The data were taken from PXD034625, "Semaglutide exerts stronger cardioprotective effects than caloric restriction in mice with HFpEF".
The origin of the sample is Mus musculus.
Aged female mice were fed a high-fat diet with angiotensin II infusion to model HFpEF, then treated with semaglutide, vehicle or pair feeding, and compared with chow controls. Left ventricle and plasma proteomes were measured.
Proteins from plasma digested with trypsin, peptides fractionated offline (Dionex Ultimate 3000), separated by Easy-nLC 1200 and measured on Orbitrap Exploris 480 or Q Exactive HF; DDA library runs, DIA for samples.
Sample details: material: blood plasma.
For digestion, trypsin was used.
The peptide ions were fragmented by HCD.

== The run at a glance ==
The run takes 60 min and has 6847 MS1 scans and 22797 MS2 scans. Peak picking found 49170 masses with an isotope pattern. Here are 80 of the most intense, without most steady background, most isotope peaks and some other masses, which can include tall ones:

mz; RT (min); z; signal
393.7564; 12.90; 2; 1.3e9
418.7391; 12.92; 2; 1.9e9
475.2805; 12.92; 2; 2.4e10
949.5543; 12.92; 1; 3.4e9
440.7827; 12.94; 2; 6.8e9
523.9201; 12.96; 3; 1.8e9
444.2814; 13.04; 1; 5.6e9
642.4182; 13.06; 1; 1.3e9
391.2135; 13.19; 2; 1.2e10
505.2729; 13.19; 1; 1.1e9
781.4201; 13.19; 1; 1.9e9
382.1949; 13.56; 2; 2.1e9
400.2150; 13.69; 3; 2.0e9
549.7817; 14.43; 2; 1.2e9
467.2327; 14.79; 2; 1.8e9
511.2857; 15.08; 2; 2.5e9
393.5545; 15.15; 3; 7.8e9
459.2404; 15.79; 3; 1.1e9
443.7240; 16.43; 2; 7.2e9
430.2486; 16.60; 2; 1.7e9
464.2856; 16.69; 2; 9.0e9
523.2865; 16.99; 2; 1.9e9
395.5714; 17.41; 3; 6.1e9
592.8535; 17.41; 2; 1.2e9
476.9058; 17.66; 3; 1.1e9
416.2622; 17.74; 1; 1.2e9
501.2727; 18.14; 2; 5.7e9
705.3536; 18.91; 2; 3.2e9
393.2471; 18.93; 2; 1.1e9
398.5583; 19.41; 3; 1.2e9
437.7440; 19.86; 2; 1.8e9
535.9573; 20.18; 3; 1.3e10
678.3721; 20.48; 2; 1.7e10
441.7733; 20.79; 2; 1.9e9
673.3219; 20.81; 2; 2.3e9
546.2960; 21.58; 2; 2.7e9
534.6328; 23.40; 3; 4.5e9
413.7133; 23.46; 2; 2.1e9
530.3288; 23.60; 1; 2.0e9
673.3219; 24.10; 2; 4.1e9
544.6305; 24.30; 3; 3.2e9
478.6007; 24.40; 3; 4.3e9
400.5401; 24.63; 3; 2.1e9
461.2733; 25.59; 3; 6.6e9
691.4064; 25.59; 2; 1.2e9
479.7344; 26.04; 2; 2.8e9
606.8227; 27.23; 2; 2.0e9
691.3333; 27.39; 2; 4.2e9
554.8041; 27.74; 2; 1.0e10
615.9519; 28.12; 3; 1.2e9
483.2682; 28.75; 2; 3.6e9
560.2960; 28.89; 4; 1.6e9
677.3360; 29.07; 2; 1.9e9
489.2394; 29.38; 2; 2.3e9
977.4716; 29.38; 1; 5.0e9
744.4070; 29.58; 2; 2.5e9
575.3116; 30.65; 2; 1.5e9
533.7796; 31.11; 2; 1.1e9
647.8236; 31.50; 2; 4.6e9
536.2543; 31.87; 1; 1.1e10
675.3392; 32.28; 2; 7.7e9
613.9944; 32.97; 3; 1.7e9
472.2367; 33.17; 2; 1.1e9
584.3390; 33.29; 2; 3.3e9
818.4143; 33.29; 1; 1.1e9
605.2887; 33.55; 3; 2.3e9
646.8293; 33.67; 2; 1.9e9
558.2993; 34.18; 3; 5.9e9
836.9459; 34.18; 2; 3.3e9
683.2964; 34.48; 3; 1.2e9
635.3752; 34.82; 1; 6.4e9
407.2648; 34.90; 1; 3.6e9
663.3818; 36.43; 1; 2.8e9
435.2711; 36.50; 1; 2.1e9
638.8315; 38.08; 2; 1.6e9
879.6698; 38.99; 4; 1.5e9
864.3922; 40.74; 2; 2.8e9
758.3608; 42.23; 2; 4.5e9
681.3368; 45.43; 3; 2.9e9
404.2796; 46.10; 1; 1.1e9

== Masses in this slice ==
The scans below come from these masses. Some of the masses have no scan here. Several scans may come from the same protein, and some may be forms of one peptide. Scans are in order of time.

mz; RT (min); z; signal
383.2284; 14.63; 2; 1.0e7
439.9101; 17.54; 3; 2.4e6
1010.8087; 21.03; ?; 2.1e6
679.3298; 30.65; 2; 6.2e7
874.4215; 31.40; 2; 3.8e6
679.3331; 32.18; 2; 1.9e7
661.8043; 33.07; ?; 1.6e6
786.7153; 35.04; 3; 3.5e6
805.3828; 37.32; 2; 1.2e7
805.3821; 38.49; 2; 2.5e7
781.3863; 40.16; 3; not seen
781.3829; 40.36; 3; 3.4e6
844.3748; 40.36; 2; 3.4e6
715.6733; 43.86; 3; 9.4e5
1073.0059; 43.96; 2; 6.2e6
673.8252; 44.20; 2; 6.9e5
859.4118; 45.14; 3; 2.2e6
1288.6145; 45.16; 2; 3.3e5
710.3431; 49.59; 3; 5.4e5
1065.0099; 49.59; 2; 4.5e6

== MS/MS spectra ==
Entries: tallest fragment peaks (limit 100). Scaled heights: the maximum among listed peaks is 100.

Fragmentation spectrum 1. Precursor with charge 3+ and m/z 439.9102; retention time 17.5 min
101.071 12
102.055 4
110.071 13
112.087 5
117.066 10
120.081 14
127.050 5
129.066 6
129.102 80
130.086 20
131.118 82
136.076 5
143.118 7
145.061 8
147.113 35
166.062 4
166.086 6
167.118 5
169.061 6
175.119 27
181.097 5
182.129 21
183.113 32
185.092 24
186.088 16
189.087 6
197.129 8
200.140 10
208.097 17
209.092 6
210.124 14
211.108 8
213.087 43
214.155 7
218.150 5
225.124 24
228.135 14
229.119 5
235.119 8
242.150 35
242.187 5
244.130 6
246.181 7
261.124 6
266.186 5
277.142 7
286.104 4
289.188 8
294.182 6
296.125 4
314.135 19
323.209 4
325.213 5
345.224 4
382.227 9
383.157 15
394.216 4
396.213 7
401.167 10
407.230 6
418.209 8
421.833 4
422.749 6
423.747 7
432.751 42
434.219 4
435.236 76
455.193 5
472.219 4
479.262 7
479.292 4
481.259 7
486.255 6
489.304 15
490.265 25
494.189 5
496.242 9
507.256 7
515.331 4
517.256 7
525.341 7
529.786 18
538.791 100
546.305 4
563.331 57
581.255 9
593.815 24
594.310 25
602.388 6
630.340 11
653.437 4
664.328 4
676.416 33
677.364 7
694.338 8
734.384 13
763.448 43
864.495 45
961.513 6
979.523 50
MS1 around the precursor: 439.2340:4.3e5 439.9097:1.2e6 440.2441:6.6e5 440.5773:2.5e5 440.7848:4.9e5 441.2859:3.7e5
Annotation: y9^2+ = 538.791, y3 = 435.236, y4 = 563.331, y8 = 979.523, y7 = 864.495, int PD = 213.087, y6 = 763.448, y7^2+ = 432.751, b2 = 242.150, y5 = 676.416, y1 = 175.119, y10-NH3^2+ = 594.310, y8^2+ = 490.265, b2-NH3 = 225.124, y10-H2O^2+ = 593.815, int PD-CO = 185.092, int PDT = 314.135, y9-H2O^2+ = 529.786, imm Q = 101.071, int PDTS = 401.167, y6^2+ = 382.227, y3-NH3 = 418.209, y8-H2O^2+ = 481.259, y7-H2O^2+ = 423.747, a2 = 214.155, int TS = 189.087, int PY = 261.124, y8-H2O = 961.513, imm Y = 136.076, imm R-NH3 = 112.087, int IK = 242.187, int PDT-H2O = 296.125, y4-NH3 = 546.305
Suggested sequence: IQPDTSIKPYR (prob. 0.99)
From: Fibrinogen beta chain (Fgb, Q8K0E8)

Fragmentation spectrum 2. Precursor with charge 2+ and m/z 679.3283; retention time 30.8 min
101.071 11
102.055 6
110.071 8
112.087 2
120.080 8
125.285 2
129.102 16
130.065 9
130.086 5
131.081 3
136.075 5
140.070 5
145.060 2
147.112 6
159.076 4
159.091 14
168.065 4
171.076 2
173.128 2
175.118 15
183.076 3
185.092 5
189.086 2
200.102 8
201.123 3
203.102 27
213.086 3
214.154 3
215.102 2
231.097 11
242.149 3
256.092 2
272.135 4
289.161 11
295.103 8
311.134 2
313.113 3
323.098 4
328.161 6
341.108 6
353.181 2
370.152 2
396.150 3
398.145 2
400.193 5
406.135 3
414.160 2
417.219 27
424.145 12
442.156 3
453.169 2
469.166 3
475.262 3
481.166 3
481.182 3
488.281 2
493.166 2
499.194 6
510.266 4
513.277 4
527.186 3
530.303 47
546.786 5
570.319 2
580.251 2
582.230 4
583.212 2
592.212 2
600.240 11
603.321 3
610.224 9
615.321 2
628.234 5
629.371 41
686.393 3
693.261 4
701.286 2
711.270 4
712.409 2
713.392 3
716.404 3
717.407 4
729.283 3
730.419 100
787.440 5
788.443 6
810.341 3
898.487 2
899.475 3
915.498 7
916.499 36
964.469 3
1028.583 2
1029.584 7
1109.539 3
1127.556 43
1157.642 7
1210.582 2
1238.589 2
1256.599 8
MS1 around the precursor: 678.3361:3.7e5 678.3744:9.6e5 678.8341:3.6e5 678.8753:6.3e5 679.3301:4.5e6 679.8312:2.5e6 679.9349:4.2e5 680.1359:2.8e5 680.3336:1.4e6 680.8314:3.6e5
Annotation: y6 = 730.419, y4 = 530.303, y10 = 1127.556, y5 = 629.371, y7 = 916.499, a2 = 203.102, y3 = 417.219, y1 = 175.118, imm W = 159.091, b5-H2O = 424.145, b2 = 231.097, a6 = 600.240, imm Q = 101.071, y2 = 289.161, b6-H2O = 610.224, y11 = 1256.599, imm E = 102.055, int EN(-nh3)GG = 341.108, y3-NH3 = 400.193, b6 = 628.234, b7-H2O = 711.270, y2-NH3 = 272.135, y4-NH3 = 513.277, int IQ = 242.149, y10-H2O = 1109.539, b8-H2O = 810.341, y6-NH3 = 713.392, b5 = 442.156, b2-H2O = 213.086, b7 = 729.283, y7-NH3 = 899.475, int IQ-CO = 214.154, int TV = 201.123, a7 = 701.286, int N(-nh3)GGW = 398.145, imm R-NH3 = 112.087, y11-H2O = 1238.589, a5 = 414.160, int TV-CO = 173.128, y6-H2O = 712.409, y7-H2O = 898.487
Suggested sequence: TEN(-nh3)GGWTVIQNR (prob. 0.70)
From: Fibrinogen beta chain (Fgb, Q8K0E8), if the peptide is right

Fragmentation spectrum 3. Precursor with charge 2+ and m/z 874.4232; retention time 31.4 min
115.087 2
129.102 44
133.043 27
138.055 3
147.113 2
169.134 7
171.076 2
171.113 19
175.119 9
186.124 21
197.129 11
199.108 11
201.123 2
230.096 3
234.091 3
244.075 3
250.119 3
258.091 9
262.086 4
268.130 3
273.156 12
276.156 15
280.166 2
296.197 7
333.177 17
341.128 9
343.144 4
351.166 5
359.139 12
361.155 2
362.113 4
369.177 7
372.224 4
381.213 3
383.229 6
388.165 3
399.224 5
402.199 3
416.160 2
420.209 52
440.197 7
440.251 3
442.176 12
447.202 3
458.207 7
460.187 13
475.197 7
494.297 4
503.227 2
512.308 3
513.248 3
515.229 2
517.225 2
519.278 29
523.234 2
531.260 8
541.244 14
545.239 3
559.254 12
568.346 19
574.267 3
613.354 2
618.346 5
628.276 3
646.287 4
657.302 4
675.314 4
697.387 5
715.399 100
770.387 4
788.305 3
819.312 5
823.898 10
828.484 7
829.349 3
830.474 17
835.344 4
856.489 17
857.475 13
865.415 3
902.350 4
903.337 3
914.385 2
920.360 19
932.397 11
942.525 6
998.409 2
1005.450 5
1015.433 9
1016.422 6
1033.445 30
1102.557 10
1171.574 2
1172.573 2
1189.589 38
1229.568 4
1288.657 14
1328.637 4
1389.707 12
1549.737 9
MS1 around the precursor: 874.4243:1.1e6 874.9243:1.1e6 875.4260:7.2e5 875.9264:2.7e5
Annotation: y7 = 715.399, y4 = 420.209, y11 = 1189.589, b9 = 1033.445, y5 = 519.278, imm C(cam) = 133.043, int GK = 186.124, b8 = 920.360, a2 = 171.113, int PVVSGK = 568.346, y3 = 333.177, y2 = 276.156, y12 = 1288.657, b5-H2O = 541.244, b4 = 460.187, y13 = 1389.707, int SGK = 273.156, b5 = 559.254, b3 = 359.139, b4-H2O = 442.176, int PV = 197.129, b2 = 199.108, y10 = 1102.557, y15^2+ = 823.898, y14 = 1549.737, b9-H2O = 1015.433, int PC(cam) = 258.091, b3-H2O = 341.128, a5 = 531.260, int SC(cam)NI = 475.197, y8 = 828.484, int PVV = 296.197, int PC(cam)TV = 458.207, int PV-CO = 169.134, y9 = 942.525, int PVVS = 383.229, b9-NH3 = 1016.422, a9 = 1005.450, y7-H2O = 697.387, y6 = 618.346, int C(cam)T = 262.086, b6 = 646.287, int SC(cam)N = 362.113, b8-H2O = 902.350, int C(cam)TV-H2O = 343.144, int VSGK = 372.224, b11 = 1229.568, b12 = 1328.637, int PC(cam)-CO = 230.096, int C(cam)T-H2O = 244.075, b8-NH3 = 903.337, b6-H2O = 628.276, int PVVSG = 440.251, parent-H2O^2+ = 865.415, y4-H2O = 402.199, int C(cam)T-CO = 234.091, int PC(cam)TVS = 545.239, b7-H2O = 788.305, int C(cam)NI = 388.165, y11-NH3 = 1172.573, y11-H2O = 1171.574, int C(cam)TV = 361.155, int TV = 201.123
Suggested sequence: TPC(cam)TVSC(cam)NIPVVSGKE (prob. 0.99)
From: Fibrinogen beta chain (Fgb, Q8K0E8)

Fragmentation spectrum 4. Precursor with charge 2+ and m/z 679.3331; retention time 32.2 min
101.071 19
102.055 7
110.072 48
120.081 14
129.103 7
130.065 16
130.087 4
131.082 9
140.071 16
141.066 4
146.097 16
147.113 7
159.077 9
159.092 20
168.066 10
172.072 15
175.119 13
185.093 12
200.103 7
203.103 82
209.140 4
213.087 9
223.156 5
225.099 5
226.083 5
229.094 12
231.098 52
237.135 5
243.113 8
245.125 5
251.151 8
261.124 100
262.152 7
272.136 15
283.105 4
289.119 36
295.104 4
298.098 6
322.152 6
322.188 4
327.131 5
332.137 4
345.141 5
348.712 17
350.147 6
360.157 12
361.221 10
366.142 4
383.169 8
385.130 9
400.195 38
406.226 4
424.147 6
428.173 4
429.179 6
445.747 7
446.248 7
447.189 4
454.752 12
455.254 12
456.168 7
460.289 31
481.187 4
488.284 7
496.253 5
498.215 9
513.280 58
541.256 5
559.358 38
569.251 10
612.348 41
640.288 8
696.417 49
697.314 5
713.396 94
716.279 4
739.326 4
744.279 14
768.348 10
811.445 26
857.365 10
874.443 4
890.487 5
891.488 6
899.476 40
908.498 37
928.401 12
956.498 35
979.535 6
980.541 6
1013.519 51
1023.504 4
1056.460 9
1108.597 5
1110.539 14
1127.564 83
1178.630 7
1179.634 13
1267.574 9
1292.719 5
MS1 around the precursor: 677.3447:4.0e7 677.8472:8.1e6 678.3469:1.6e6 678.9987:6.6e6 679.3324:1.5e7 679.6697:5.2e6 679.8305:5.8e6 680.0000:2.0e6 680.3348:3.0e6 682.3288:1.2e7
Annotation: y6 = 713.396, y10 = 1127.564, a2 = 203.103, y4 = 513.280, b2 = 231.098, y9 = 1013.519, y5 = 612.348, y7 = 899.476, y3 = 400.195, y8 = 956.498, imm W = 159.092, imm Q = 101.071, y2 = 272.136, int NG = 172.072, y10-NH3 = 1110.539, y1 = 175.119, int NGG = 229.094, b2-H2O = 213.087, y3-NH3 = 383.169, imm E = 102.055, y4-NH3 = 496.253, b3 = 345.141, b3-H2O = 327.131, int QN(-nh3) = 226.083
Suggested sequence: TENGGWTVIQN(-nh3)R (prob. 0.35)
From: Fibrinogen beta chain (Fgb, Q8K0E8), if the peptide is right

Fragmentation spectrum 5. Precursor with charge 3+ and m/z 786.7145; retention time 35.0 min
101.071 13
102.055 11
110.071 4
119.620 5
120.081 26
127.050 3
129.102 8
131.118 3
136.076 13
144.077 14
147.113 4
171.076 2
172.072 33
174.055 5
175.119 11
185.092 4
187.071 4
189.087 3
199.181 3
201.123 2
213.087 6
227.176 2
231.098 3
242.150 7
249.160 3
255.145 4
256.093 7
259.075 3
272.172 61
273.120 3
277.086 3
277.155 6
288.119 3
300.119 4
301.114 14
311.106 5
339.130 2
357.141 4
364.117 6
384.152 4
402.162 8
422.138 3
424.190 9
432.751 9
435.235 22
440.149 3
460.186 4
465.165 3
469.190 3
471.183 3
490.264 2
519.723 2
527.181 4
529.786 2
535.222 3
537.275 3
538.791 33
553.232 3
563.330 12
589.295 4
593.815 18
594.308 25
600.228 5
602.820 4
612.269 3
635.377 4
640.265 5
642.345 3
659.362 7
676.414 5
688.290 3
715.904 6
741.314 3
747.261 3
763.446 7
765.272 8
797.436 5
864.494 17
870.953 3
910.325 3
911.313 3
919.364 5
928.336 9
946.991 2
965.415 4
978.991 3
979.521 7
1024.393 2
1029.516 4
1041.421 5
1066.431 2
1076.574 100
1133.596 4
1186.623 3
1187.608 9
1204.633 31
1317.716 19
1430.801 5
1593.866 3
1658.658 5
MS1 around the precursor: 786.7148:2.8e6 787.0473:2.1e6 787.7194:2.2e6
Against scan 1, this peptide measures about 1040.41 Da heavier. The peaks in common include scan 1's y4, y5, y6, y7, y7^2+, y8, y8^2+ and y9^2+.
Annotation: y9 = 1076.574, y9^2+ = 538.791, b2 = 172.072, y10 = 1204.633, y10-NH3^2+ = 594.308, y3 = 435.235, y11 = 1317.716, y10-H2O^2+ = 593.815, y7 = 864.494, b3 = 301.114, a2 = 144.077, imm Q = 101.071, imm Y = 136.076, y4 = 563.330, y1 = 175.119, imm E = 102.055, int M(ox)YL = 424.190, y10-NH3 = 1187.608, b8 = 928.336, y7^2+ = 432.751, b4 = 402.162, b7 = 765.272, y8 = 979.521, int IQ = 242.150, y11^2+ = 659.362, y6 = 763.446, int PD = 213.087, int SEM(ox) = 364.117, y12^2+ = 715.904, int YL = 277.155, y13^2+ = 797.436, b9 = 1041.421, y12 = 1430.801, int M(ox)Y = 311.106, b6-H2O = 600.228, y5 = 676.414, int GE = 187.071, int SEM(ox)Y = 527.181, b4-H2O = 384.152, y10^2+ = 602.820, int PD-CO = 185.092, y17^2+ = 1029.516, y14^2+ = 870.953, y10-H2O = 1186.623, int EM(ox)Y-H2O = 422.138, y16^2+ = 978.991, int ET = 231.098, y13 = 1593.866, a3 = 273.120, b7-H2O = 747.261, b5-H2O = 471.183, int GET = 288.119, int LI-CO = 199.181, int YL-CO = 249.160, int EM(ox) = 277.086, int EM(ox)Y = 440.149, int EM(ox)YL = 553.232, int TSEM(ox) = 465.165, int PDTSIK = 642.345, b8-H2O = 910.325, int EM(ox)-H2O = 259.075, int TS = 189.087, int M(ox)YLI = 537.275, y8^2+ = 490.264, int SI = 201.123, int TS-H2O = 171.076, int LI = 227.176, y16-CH4SO^2+ = 946.991, y9-H2O^2+ = 529.786
Suggested sequence: (cam)-GGETSEM(ox)YLIQPDTSIKPYR (prob. 0.65)
From: Fibrinogen beta chain (Fgb, Q8K0E8), if the peptide is right

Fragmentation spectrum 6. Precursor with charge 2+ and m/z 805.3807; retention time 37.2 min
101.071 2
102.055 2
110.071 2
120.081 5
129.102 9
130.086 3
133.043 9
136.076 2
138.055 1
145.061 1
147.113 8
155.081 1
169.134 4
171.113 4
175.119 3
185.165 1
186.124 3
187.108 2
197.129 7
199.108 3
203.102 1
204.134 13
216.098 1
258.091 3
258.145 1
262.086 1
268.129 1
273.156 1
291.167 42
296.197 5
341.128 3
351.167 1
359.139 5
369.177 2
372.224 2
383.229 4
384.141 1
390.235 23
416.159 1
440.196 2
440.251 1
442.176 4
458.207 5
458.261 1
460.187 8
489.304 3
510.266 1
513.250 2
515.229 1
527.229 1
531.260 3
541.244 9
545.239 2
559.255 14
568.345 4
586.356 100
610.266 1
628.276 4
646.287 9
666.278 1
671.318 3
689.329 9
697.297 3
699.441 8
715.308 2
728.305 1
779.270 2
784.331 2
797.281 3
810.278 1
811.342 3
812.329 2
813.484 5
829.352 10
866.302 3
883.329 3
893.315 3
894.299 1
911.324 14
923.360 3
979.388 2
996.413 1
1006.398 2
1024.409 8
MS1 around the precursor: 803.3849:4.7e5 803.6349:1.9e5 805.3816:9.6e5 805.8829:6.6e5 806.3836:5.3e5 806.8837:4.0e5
Relative to scan 3, this peptide measures about 138.08 Da lighter. The peaks in common include scan 3's b2, b3, b4, b5 and b6.
Annotation: y6 = 586.356, y3 = 291.167, y4 = 390.235, b5 = 559.255, b8 = 911.324, y2 = 204.134, b5-H2O = 541.244, y1-H2O = 129.102, b6 = 646.287, imm C(cam) = 133.043, b9 = 1024.409, y7 = 699.441, b4 = 460.187, y1 = 147.113, int PV = 197.129, int PC(cam)TV = 458.207, b3 = 359.139, y8 = 813.484, int PVV = 296.197, b4-H2O = 442.176, b6-H2O = 628.276, a2 = 171.113, int PVVS = 383.229, int PV-CO = 169.134, y6-H2O = 568.345, a8 = 883.329, b2 = 199.108, y1-NH3 = 130.086, int PC(cam) = 258.091, b3-H2O = 341.128, y5 = 489.304, b8-H2O = 893.315, y2-H2O = 186.124, b7 = 797.281, a5 = 531.260, b7-H2O = 779.270, int PC(cam)TVS = 545.239, y2-NH3 = 187.108, y4-H2O = 372.224, b9-H2O = 1006.398, b8-NH3 = 894.299, y3-H2O = 273.156, int SG = 145.061, int PVVSG = 440.251, a9 = 996.413, int C(cam)T = 262.086
Suggested sequence: TPC(cam)TVSC(triox)NIPVVSGK (prob. 0.90)
From: Fibrinogen beta chain (Fgb, Q8K0E8)

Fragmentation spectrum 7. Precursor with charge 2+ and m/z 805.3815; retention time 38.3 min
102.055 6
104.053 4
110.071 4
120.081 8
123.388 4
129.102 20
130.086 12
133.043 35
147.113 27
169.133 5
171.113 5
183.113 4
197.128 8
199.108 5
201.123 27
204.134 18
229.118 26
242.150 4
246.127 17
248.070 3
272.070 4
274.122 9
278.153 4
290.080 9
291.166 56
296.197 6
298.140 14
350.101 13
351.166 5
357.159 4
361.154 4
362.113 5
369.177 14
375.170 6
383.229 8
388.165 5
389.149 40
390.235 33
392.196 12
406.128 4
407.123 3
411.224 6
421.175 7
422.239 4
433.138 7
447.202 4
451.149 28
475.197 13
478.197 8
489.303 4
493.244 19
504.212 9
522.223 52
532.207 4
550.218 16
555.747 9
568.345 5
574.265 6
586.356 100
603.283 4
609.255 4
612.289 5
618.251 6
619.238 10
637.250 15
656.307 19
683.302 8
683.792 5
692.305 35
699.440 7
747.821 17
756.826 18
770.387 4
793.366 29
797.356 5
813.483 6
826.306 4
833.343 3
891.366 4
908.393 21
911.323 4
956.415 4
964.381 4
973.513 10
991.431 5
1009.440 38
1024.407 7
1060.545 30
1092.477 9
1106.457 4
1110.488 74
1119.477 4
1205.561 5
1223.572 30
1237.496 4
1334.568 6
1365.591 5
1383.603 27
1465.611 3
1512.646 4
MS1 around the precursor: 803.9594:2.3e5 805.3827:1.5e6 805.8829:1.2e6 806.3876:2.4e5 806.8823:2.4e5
The same precursor as scan 6. A modification may sit on another residue here, which would move the fragments between the two sites. Shared peaks include that scan's y1, y2, y3, y4, y5, y6, y7 and y8.
Annotation: y6 = 586.356, y3 = 291.166, a5 = 522.223, imm C(cam) = 133.043, y4 = 390.235, y10 = 1060.545, b4 = 451.149, y1 = 147.113, y1-H2O = 129.102, y2 = 204.134, b5 = 550.218, b6 = 637.250, int SC(cam)NI = 475.197, b3 = 350.101, y1-NH3 = 130.086, b6-H2O = 619.238, y9 = 973.513, int PVVS = 383.229, b4-H2O = 433.138, y7 = 699.440, b9 = 1024.407, int PVV = 296.197, y8 = 813.483, int SC(cam)N = 362.113, a2 = 171.113, b2 = 199.108, y6-H2O = 568.345, int C(cam)NI = 388.165, y5 = 489.303, b8 = 911.323, b5-H2O = 532.207, a6 = 609.255
Suggested sequence: TPC(triox)TVSC(cam)NIPVVSGK (prob. 0.90)
From: Fibrinogen beta chain (Fgb, Q8K0E8)

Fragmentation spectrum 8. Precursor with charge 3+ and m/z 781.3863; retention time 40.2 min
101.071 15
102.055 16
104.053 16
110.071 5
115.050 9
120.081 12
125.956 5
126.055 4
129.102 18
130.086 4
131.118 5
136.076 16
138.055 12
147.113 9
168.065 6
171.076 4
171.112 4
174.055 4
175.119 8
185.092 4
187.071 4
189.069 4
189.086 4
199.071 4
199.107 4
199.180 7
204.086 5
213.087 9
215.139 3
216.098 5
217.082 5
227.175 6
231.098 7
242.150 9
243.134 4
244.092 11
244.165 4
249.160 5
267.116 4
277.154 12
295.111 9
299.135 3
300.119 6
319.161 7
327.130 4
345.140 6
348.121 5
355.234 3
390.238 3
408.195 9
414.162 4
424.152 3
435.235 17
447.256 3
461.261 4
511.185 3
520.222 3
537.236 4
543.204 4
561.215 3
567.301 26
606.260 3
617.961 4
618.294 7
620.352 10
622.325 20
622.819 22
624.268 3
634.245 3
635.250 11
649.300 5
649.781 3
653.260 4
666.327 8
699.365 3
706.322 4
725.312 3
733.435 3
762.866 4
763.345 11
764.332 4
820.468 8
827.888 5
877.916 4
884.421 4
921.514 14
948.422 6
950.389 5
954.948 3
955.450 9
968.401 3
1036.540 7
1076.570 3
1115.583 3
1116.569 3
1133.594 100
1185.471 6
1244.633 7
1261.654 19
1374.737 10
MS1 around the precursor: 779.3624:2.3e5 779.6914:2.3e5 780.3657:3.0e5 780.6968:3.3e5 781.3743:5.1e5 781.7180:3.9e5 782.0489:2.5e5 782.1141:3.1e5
Annotation: y9 = 1133.594, y9^2+ = 567.301, y10-NH3^2+ = 622.819, y10-H2O^2+ = 622.325, y10 = 1261.654, y3 = 435.235, imm Y = 136.076, imm E = 102.055, imm M = 104.053, imm Q = 101.071, y7 = 921.514, int YL = 277.154, b3 = 244.092, y11 = 1374.737, y4 = 620.352, int PD = 213.087, int IQ = 242.150, int MY = 295.111, b2 = 115.050, int MYL = 408.195, y1 = 175.119, y6 = 820.468, int ET = 231.098, int LI-CO = 199.180, y8 = 1036.540, y10-NH3 = 1244.633, int LI = 227.175, b4 = 345.140, int YL-CO = 249.160, a3 = 216.098, int SE = 217.082, b9-H2O = 950.389, int SEM = 348.121, int PD-CO = 185.092, int MY-CO = 267.116, int TS-H2O = 171.076, b6-H2O = 543.204, b5-H2O = 414.162, int GE = 187.071, b4-H2O = 327.130, int SE-H2O = 199.071, int TS = 189.086, y7^2+ = 461.261, int EMYL = 537.236, y5 = 733.435, y9-H2O = 1115.583, int PDTSIK(cam) = 699.365, int YLI = 390.238, int EMY = 424.152, b9 = 968.401, int LIQ = 355.234, b6 = 561.215, y9-NH3 = 1116.569, int SEMY = 511.185
Suggested sequence: GGETSEMYLIQPDTSIK(cam)PYR (prob. 0.90)
From: Fibrinogen beta chain (Fgb, Q8K0E8)

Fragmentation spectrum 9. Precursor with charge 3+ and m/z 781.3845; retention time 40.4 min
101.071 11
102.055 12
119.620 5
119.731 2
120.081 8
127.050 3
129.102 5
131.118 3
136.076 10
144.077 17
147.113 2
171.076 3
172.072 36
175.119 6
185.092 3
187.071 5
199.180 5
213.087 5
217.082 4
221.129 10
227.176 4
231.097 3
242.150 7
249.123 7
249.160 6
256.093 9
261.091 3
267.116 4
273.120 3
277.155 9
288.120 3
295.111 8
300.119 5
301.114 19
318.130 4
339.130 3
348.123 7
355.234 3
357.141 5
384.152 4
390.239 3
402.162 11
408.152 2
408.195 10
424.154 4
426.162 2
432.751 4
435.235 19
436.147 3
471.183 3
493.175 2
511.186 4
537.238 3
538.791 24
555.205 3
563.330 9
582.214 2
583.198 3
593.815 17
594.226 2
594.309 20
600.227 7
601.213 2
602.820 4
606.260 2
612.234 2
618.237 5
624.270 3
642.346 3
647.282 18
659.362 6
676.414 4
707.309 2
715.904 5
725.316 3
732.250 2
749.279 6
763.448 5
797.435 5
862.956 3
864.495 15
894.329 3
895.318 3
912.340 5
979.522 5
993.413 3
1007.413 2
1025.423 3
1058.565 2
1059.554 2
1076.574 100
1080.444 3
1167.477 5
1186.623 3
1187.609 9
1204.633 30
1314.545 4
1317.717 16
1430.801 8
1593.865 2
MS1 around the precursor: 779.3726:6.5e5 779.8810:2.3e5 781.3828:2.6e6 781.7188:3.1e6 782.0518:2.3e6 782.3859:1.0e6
Compared with scan 1, the neutral mass is about 1024.42 Da heavier. Recurring here: that scan's y3, y4, y5, y6, y7, y7^2+, y8 and y9^2+.
Annotation: y9 = 1076.574, b2 = 172.072, y10 = 1204.633, y9^2+ = 538.791, y10-NH3^2+ = 594.309, y3 = 435.235, b3 = 301.114, a2 = 144.077, y10-H2O^2+ = 593.815, y11 = 1317.717, y7 = 864.495, imm E = 102.055, imm Q = 101.071, b4 = 402.162, int MYL = 408.195, imm Y = 136.076, y10-NH3 = 1187.609, y4 = 563.330, int YL = 277.155, int MY = 295.111, y12 = 1430.801, int IQ = 242.150, b6-H2O = 600.227, int SEM = 348.123, b7 = 749.279, y1 = 175.119, int YL-CO = 249.160, y11^2+ = 659.362, b6 = 618.237, int GE = 187.071, int PD = 213.087, y8 = 979.522, int ETS-H2O = 300.119, y6 = 763.448, b8 = 912.340, y13^2+ = 797.435, y12^2+ = 715.904, int LI-CO = 199.180, b4-H2O = 384.152, int EMY = 424.154, int SE = 217.082, int SEMY = 511.186, y7^2+ = 432.751, int ETS = 318.130, int LI = 227.176, y10^2+ = 602.820, int MY-CO = 267.116, y5 = 676.414, int ET = 231.097, int LIQ = 355.234, y14^2+ = 862.956, int PDTSIK = 642.346, b5-H2O = 471.183, y10-H2O = 1186.623, int EMYL = 537.238, a3 = 273.120, int PD-CO = 185.092, int GET = 288.120, b9 = 1025.423, int YLI = 390.239, int EM = 261.091, b8-H2O = 894.329, y9-NH3 = 1059.554, y13 = 1593.865, y9-H2O = 1058.565, b9-H2O = 1007.413
Suggested sequence: (cam)-GGETSEMYLIQPDTSIKPYR (prob. 0.70)
From: Fibrinogen beta chain (Fgb, Q8K0E8), if the peptide is right

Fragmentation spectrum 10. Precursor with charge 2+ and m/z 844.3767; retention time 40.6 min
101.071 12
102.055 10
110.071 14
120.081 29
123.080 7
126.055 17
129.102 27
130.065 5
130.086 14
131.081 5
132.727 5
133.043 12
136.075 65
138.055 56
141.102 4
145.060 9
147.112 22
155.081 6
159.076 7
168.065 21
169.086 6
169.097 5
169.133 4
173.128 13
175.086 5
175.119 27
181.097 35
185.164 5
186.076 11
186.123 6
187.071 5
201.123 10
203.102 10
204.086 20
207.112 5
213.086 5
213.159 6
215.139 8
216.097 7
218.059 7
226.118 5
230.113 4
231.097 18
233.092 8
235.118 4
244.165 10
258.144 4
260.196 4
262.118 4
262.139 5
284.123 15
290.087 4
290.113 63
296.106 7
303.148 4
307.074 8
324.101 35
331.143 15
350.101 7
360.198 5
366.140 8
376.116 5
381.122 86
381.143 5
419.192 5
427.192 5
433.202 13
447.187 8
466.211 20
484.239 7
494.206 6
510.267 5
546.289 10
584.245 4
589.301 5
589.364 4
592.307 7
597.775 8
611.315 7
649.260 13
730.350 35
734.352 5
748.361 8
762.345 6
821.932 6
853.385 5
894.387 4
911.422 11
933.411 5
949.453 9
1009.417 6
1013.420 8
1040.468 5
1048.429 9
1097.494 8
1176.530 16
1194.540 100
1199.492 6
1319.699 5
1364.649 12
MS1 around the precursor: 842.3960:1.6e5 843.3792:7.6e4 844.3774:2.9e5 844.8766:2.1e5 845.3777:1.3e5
Annotation: y10 = 1194.540, b3 = 381.122, imm Y = 136.075, y6-H2O = 730.350, b2 = 324.101, y1-H2O = 129.102, y1 = 147.112, a4 = 466.211, y10-H2O = 1176.530, int PGE = 284.123, int C(cam)GL = 331.143, y1-NH3 = 130.086, y4 = 433.202, int PGEYW(ox) = 649.260, imm C(cam) = 133.043, y12 = 1364.649, y7 = 911.422, imm E = 102.055, y5 = 546.289, y9 = 1097.494, y10^2+ = 597.775, y6 = 748.361, int PGEY = 447.187, a2 = 296.106, b4 = 494.206, int PGEYW(ox)L = 762.345, y8 = 1040.468, y2 = 262.139
Suggested sequence: YC(cam)GLPGEYW(ox)LGNDK (prob. 0.90)
From: Fibrinogen beta chain (Fgb, Q8K0E8)

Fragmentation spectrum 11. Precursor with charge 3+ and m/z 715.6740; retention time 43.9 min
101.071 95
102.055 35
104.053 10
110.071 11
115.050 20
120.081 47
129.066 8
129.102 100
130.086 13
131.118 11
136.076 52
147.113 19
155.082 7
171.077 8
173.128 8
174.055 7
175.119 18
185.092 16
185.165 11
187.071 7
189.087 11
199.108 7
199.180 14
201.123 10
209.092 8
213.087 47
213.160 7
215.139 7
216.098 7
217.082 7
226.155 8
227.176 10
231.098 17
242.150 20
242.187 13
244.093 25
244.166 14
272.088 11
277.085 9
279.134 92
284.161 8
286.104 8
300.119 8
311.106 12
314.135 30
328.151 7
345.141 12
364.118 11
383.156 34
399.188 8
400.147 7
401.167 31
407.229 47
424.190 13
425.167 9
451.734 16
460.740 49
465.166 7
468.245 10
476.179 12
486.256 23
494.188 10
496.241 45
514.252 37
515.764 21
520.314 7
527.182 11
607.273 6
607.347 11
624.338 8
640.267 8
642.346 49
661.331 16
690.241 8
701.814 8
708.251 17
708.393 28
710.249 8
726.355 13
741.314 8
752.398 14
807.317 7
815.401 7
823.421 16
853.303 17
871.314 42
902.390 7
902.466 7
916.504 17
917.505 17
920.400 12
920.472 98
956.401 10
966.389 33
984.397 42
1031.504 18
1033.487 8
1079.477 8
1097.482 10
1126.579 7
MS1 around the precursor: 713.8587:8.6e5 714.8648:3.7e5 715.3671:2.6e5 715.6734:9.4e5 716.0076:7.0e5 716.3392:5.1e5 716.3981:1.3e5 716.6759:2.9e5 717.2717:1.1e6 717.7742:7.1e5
Against scan 8, the neutral mass is about 197.14 Da lighter. Recurring here: that scan's b2, b3 and b4.
Annotation: y8 = 920.472, imm Q = 101.071, y2 = 279.134, imm Y = 136.076, int PDTSIK = 642.346, y8^2+ = 460.740, y3 = 407.229, b8 = 871.314, b9 = 984.397, int PDTSI = 514.252, imm E = 102.055, b9-H2O = 966.389, int PDTS = 401.167, int PDT = 314.135, y6 = 708.393, b3 = 244.093, y9-H2O^2+ = 515.764, b2 = 115.050, y9-NH3 = 1031.504, b8-H2O = 853.303, b7 = 708.251, y8-H2O^2+ = 451.734, y7 = 823.421, int M(ox)YL = 424.190, b4 = 345.141, b9-CH4SO = 920.400, int SEM(ox)Y = 527.182, y5 = 607.347, int SEM(ox) = 364.118, imm M = 104.053, a9 = 956.401, b10 = 1097.482, b7-H2O = 690.241, b10-H2O = 1079.477, b10-CH4SO = 1033.487, y4 = 520.314, a3 = 216.098, b8-CH4SO = 807.317, int TSEM(ox) = 465.166, y8-H2O = 902.466
Suggested sequence: GGETSEM(ox)YLIQPDTSIKPY (prob. 0.99)
From: Fibrinogen beta chain (Fgb, Q8K0E8)

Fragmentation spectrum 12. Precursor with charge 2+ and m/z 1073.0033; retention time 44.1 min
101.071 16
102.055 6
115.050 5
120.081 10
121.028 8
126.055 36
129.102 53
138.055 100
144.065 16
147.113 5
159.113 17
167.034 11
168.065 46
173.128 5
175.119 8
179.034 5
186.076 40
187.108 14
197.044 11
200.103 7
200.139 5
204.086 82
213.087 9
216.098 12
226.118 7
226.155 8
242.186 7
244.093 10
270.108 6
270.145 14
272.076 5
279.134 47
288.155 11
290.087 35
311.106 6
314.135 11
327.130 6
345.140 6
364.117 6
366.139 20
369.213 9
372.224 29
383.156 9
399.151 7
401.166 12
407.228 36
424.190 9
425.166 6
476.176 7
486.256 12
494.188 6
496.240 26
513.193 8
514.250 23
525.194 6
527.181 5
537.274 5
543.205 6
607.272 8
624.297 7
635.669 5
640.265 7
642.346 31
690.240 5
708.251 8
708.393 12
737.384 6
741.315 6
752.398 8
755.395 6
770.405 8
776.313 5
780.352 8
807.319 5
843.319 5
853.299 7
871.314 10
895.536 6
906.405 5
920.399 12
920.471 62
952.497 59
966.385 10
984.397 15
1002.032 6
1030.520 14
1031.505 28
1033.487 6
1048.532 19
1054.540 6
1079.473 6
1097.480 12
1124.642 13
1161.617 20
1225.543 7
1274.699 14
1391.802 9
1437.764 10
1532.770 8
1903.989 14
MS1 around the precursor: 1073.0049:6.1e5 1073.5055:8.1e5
Same neutral mass as scan 11, in a different charge state and at about the same time. Recurring here: that scan's b7, b8, b9, b10, y2, y3, y6 and y8.
Annotation: y8 = 920.471, y2 = 279.134, y3 = 407.228, int PDTSIK = 642.346, y9-NH3 = 1031.505, int PDTSI = 514.250, y10 = 1161.617, y9 = 1048.532, imm Q = 101.071, b9 = 984.397, y11 = 1274.699, y9-H2O = 1030.520, int PDTS = 401.166, y6 = 708.393, b9-CH4SO = 920.399, a3 = 216.098, b10 = 1097.480, int PDT = 314.135, b3 = 244.093, y12 = 1437.764, b8 = 871.314, b9-H2O = 966.385, int M(ox)YL = 424.190, b7 = 708.251, b8-H2O = 853.299, b11 = 1225.543, b6-H2O = 543.205, b4 = 345.140, imm E = 102.055, b10-CH4SO = 1033.487, int SEM(ox) = 364.117, b4-H2O = 327.130, b10-H2O = 1079.473, a8 = 843.319, b2 = 115.050, int SEM(ox)Y = 527.181, b7-H2O = 690.240, int M(ox)YLI = 537.274, b8-CH4SO = 807.319
Suggested sequence: GGETSEM(ox)YLIQPDTSIKPY (prob. 0.99)
From: Fibrinogen beta chain (Fgb, Q8K0E8)

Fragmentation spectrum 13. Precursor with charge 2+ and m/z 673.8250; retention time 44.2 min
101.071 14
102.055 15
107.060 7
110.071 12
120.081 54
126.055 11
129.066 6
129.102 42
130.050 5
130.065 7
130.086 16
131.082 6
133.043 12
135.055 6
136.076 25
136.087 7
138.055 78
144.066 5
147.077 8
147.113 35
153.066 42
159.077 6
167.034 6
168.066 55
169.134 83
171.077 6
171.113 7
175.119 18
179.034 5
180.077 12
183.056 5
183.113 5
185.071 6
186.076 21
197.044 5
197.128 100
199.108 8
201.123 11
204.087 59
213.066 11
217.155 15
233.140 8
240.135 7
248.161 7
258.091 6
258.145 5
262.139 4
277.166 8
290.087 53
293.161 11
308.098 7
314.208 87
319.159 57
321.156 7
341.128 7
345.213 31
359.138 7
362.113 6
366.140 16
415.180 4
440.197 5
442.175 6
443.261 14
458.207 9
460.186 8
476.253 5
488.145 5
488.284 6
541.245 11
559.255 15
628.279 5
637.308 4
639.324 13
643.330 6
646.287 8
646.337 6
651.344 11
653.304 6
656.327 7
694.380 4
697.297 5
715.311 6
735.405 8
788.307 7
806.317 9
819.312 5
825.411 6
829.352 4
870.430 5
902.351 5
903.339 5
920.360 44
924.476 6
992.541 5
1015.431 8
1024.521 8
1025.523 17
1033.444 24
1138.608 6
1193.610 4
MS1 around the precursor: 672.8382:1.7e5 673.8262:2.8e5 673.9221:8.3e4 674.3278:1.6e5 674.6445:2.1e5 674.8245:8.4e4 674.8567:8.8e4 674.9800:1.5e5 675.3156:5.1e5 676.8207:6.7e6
Relative to scan 3, this peptide measures about 401.20 Da lighter. Shared peaks include scan 3's b2, b3, b4, b5, b6, b8 and b9. Moved by the same mass: that scan's y6 to 217.155 (y2 here), y7 to 314.208 (y3 here).
Annotation: y3 = 314.208, b8 = 920.360, b9 = 1033.444, b5 = 559.255, y2 = 217.155, imm C(cam) = 133.043, b5-H2O = 541.245, b7 = 806.317, b2 = 199.108, b9-H2O = 1015.431, b4 = 460.186, b6 = 646.287, a2 = 171.113, b3-H2O = 341.128, b7-H2O = 788.307, b3 = 359.138, b4-H2O = 442.175, b6-H2O = 628.279, b8-NH3 = 903.339, b8-H2O = 902.351
Suggested sequence: TPC(cam)TVSC(cam)NIPVV (prob. 0.99)
From: Fibrinogen beta chain (Fgb, Q8K0E8)

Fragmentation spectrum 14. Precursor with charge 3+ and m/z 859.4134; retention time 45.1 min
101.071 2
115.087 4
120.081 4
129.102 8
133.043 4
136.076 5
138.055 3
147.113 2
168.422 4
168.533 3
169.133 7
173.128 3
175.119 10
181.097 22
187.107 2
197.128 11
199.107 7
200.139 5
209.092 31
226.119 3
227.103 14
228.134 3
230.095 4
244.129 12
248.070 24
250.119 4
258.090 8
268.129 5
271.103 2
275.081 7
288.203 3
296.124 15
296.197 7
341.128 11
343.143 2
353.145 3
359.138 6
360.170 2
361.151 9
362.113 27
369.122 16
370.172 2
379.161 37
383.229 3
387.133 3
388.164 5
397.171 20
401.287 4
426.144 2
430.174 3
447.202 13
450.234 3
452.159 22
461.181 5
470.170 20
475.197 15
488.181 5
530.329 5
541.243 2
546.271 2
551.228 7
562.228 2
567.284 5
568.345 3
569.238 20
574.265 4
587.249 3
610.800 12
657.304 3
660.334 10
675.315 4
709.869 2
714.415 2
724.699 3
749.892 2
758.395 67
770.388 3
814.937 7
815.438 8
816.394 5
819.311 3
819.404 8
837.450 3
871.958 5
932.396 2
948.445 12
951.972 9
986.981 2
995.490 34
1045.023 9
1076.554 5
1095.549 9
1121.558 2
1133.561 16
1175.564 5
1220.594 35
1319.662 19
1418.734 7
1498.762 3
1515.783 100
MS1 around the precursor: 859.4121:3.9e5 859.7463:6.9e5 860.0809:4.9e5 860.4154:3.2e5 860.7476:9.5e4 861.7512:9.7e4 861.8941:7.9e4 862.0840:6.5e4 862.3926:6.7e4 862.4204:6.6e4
Annotation: y13 = 1515.783, y13^2+ = 758.395, y10 = 1220.594, y17^2+ = 995.490, b2-H2O = 209.092, int SC(cam)N = 362.113, int SC(cam) = 248.070, b5-H2O = 569.238, b4-H2O = 470.170, y11 = 1319.662, y9 = 1133.561, b3-H2O = 369.122, int SC(cam)NI = 475.197, b2 = 227.103, y7 = 948.445, y10^2+ = 610.800, int VSG = 244.129, int PV = 197.128, y11^2+ = 660.334, y1 = 175.119, y18^2+ = 1045.023, y19^2+ = 1095.549, y16^2+ = 951.972, int PC(cam) = 258.090, y14^2+ 13C = 815.438, y6 = 819.404, a2 = 199.107, int C(cam)N = 275.081, y14^2+ = 814.937, int PVV = 296.197, int PV-CO = 169.133, y12 = 1418.734, a3 = 359.138, y21^3+ = 816.394, y15^2+ = 871.958, int VSC(cam)N = 461.181, int NI-CO = 200.139, y9^2+ = 567.284, y4 = 530.329, b4 = 488.181, int C(cam)NI = 388.164, y20^2+ = 1175.564, imm C(cam) = 133.043, int PC(cam)-CO = 230.095, y3 = 401.287, b5 = 587.249, int PVVSGK = 568.345, int VSG-H2O = 226.119, y13-NH3 = 1498.762, int PVVS = 383.229, y2 = 288.203, b3 = 387.133, int NI = 228.134, y17-NH3^2+ = 986.981, y12^2+ = 709.869, int VS = 187.107
Suggested sequence: (fo)-TPC(cam)TVSC(cam)NIPVVSGKEC(cam)EEIIR (prob. 0.75); or T(fo)PC(cam)TVSC(cam)NIPVVSGKEC(cam)EEIIR (prob. 0.10)
From: Fibrinogen beta chain (Fgb, Q8K0E8)

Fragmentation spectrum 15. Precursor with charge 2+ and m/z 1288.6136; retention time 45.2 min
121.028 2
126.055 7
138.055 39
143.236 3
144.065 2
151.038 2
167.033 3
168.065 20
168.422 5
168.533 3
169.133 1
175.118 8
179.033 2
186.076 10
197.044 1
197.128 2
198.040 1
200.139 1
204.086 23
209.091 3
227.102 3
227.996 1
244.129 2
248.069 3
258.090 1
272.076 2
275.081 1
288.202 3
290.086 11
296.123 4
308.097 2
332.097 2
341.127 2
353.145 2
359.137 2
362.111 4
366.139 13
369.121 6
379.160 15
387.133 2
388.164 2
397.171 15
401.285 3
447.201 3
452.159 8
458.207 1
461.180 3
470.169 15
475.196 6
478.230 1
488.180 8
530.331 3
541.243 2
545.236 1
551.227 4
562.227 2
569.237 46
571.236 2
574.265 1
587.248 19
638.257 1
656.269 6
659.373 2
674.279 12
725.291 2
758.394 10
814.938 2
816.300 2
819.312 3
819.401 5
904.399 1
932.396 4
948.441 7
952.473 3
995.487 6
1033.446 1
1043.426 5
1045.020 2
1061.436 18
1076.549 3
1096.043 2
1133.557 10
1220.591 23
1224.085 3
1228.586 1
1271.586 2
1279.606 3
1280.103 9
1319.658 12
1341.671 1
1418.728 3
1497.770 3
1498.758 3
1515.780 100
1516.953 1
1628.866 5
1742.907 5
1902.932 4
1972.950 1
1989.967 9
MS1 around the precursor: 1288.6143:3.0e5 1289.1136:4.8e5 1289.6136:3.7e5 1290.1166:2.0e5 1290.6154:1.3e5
Annotation: y13 = 1515.780, b5-H2O = 569.237, y10 = 1220.591, b5 = 587.248, b9 = 1061.436, b4-H2O = 470.169, y11 = 1319.658, b6 = 674.279, y13^2+ = 758.394, y9 = 1133.557, y17 = 1989.967, parent-NH3^2+ = 1280.103, b4 = 488.180, y1 = 175.118, y7 = 948.441, int SC(cam)NI = 475.196, b3-H2O = 369.121, b6-H2O = 656.269, y17^2+ = 995.487, y14 = 1628.866, b9-H2O = 1043.426, y6 = 819.401, y15 = 1742.907, int SC(cam)N = 362.111, y16 = 1902.932, y4 = 530.331, b2-H2O = 209.091, int SC(cam) = 248.069, y2 = 288.202, y13-NH3 = 1498.758, b2 = 227.102, y3 = 401.285, y12 = 1418.728, parent-H2O^2+ = 1279.606, y21^2+ = 1224.085, y13-H2O = 1497.770, int VSC(cam)N = 461.180, b7-H2O = 816.300, int VSG = 244.129, b3 = 387.133, int C(cam)NI = 388.164, y14^2+ = 814.938, int PV = 197.128, y5 = 659.373, a3 = 359.137, y18^2+ = 1045.020, int PC(cam) = 258.090, int PC(cam)TVS = 545.236, int PV-CO = 169.133, y17-NH3 = 1972.950, int C(cam)N = 275.081, a9 = 1033.446, int PC(cam)TV = 458.207
Suggested sequence: (fo)-TPC(cam)TVSC(cam)NIPVVSGKEC(cam)EEIIR (prob. 0.85)
From: Fibrinogen beta chain (Fgb, Q8K0E8)

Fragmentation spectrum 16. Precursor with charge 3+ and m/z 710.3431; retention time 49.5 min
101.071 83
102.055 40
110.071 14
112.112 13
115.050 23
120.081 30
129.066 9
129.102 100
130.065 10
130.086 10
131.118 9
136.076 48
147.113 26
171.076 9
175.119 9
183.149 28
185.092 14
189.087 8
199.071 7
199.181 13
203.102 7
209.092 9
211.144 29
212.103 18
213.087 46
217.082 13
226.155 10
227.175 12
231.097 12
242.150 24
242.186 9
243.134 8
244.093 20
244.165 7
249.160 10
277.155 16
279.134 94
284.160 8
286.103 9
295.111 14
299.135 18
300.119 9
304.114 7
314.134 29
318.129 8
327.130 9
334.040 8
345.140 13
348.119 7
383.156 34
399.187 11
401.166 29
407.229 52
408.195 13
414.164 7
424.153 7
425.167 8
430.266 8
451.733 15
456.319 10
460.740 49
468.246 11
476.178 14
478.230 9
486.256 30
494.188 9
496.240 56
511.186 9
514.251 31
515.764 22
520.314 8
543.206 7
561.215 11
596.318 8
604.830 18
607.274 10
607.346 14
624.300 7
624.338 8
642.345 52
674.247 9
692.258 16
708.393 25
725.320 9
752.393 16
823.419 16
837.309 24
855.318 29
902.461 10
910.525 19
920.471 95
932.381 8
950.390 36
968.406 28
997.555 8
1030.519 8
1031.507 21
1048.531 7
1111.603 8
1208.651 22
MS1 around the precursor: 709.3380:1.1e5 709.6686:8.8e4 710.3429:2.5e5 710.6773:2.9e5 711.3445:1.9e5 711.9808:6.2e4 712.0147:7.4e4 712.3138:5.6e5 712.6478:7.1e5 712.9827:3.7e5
Compared with scan 12, the neutral mass is about 15.98 Da lighter. The peaks in common include that scan's b2, b3, b4, y2, y3, y6, y8 and y9. Moved by the same mass: that scan's b7 to 692.258, b8 to 855.318, b9 to 968.406.
Annotation: y8 = 920.471, y2 = 279.134, imm Q = 101.071, y3 = 407.229, int PDTSIK = 642.345, y8^2+ = 460.740, imm Y = 136.076, imm E = 102.055, b9-H2O = 950.390, int PDTSI = 514.251, int PDT = 314.134, b8 = 855.318, int PDTS = 401.166, b9 = 968.406, y6 = 708.393, b8-H2O = 837.309, b2 = 115.050, y9-H2O^2+ = 515.764, y9-NH3 = 1031.507, b3 = 244.093, y7 = 823.419, b7 = 692.258, y8-H2O^2+ = 451.733, y5 = 607.346, int MYL = 408.195, b4 = 345.140, b6 = 561.215, y8-H2O = 902.461, int DTS-H2O = 286.103, b7-H2O = 674.247, int ETS-H2O = 300.119, b4-H2O = 327.130, int SEMY = 511.186, y9-H2O = 1030.519, int ETS = 318.129, int TSIK = 430.266, y4 = 520.314, int EMY = 424.153, b5-H2O = 414.164, b6-H2O = 543.206, y9 = 1048.531, int DTS = 304.114
Suggested sequence: GGETSEMYLIQPDTSIKPY (prob. 0.99)
From: Fibrinogen beta chain (Fgb, Q8K0E8)

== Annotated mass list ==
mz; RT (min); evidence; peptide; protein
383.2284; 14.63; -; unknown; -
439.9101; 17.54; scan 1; IQPDTSIKPYR; Fgb
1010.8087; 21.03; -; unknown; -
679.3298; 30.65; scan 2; TEN(-nh3)GGWTVIQNR (uncertain); Fgb, if the peptide is right
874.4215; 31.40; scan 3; TPC(cam)TVSC(cam)NIPVVSGKE; Fgb
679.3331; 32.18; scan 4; TENGGWTVIQN(-nh3)R (only a guess); Fgb, if the peptide is right
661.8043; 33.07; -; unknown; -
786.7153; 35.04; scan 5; (cam)-GGETSEM(ox)YLIQPDTSIKPYR (uncertain); Fgb, if the peptide is right
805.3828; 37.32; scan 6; TPC(cam)TVSC(triox)NIPVVSGK; Fgb
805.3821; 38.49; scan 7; TPC(triox)TVSC(cam)NIPVVSGK; Fgb
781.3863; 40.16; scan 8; GGETSEMYLIQPDTSIK(cam)PYR; Fgb
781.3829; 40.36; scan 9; (cam)-GGETSEMYLIQPDTSIKPYR (uncertain); Fgb, if the peptide is right
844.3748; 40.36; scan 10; YC(cam)GLPGEYW(ox)LGNDK; Fgb
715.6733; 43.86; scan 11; GGETSEM(ox)YLIQPDTSIKPY; Fgb
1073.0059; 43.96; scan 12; GGETSEM(ox)YLIQPDTSIKPY; Fgb
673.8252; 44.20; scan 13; TPC(cam)TVSC(cam)NIPVV; Fgb
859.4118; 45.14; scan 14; (fo)-TPC(cam)TVSC(cam)NIPVVSGKEC(cam)EEIIR (site uncertain); Fgb
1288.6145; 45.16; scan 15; (fo)-TPC(cam)TVSC(cam)NIPVVSGKEC(cam)EEIIR; Fgb
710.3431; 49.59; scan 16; GGETSEMYLIQPDTSIKPY; Fgb
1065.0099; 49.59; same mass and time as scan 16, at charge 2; GGETSEMYLIQPDTSIKPY; Fgb

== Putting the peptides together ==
- Scans 1, 3, 6, 7, 8, 10, 11, 12, 13, 14, 15 and 16: 8 peptides of Fibrinogen beta chain (Fgb, Q8K0E8). These scans cover residues 215-236, 238-257 and 305-318 of its 481 residues. Scans 2, 4, 5 and 9 may belong here too.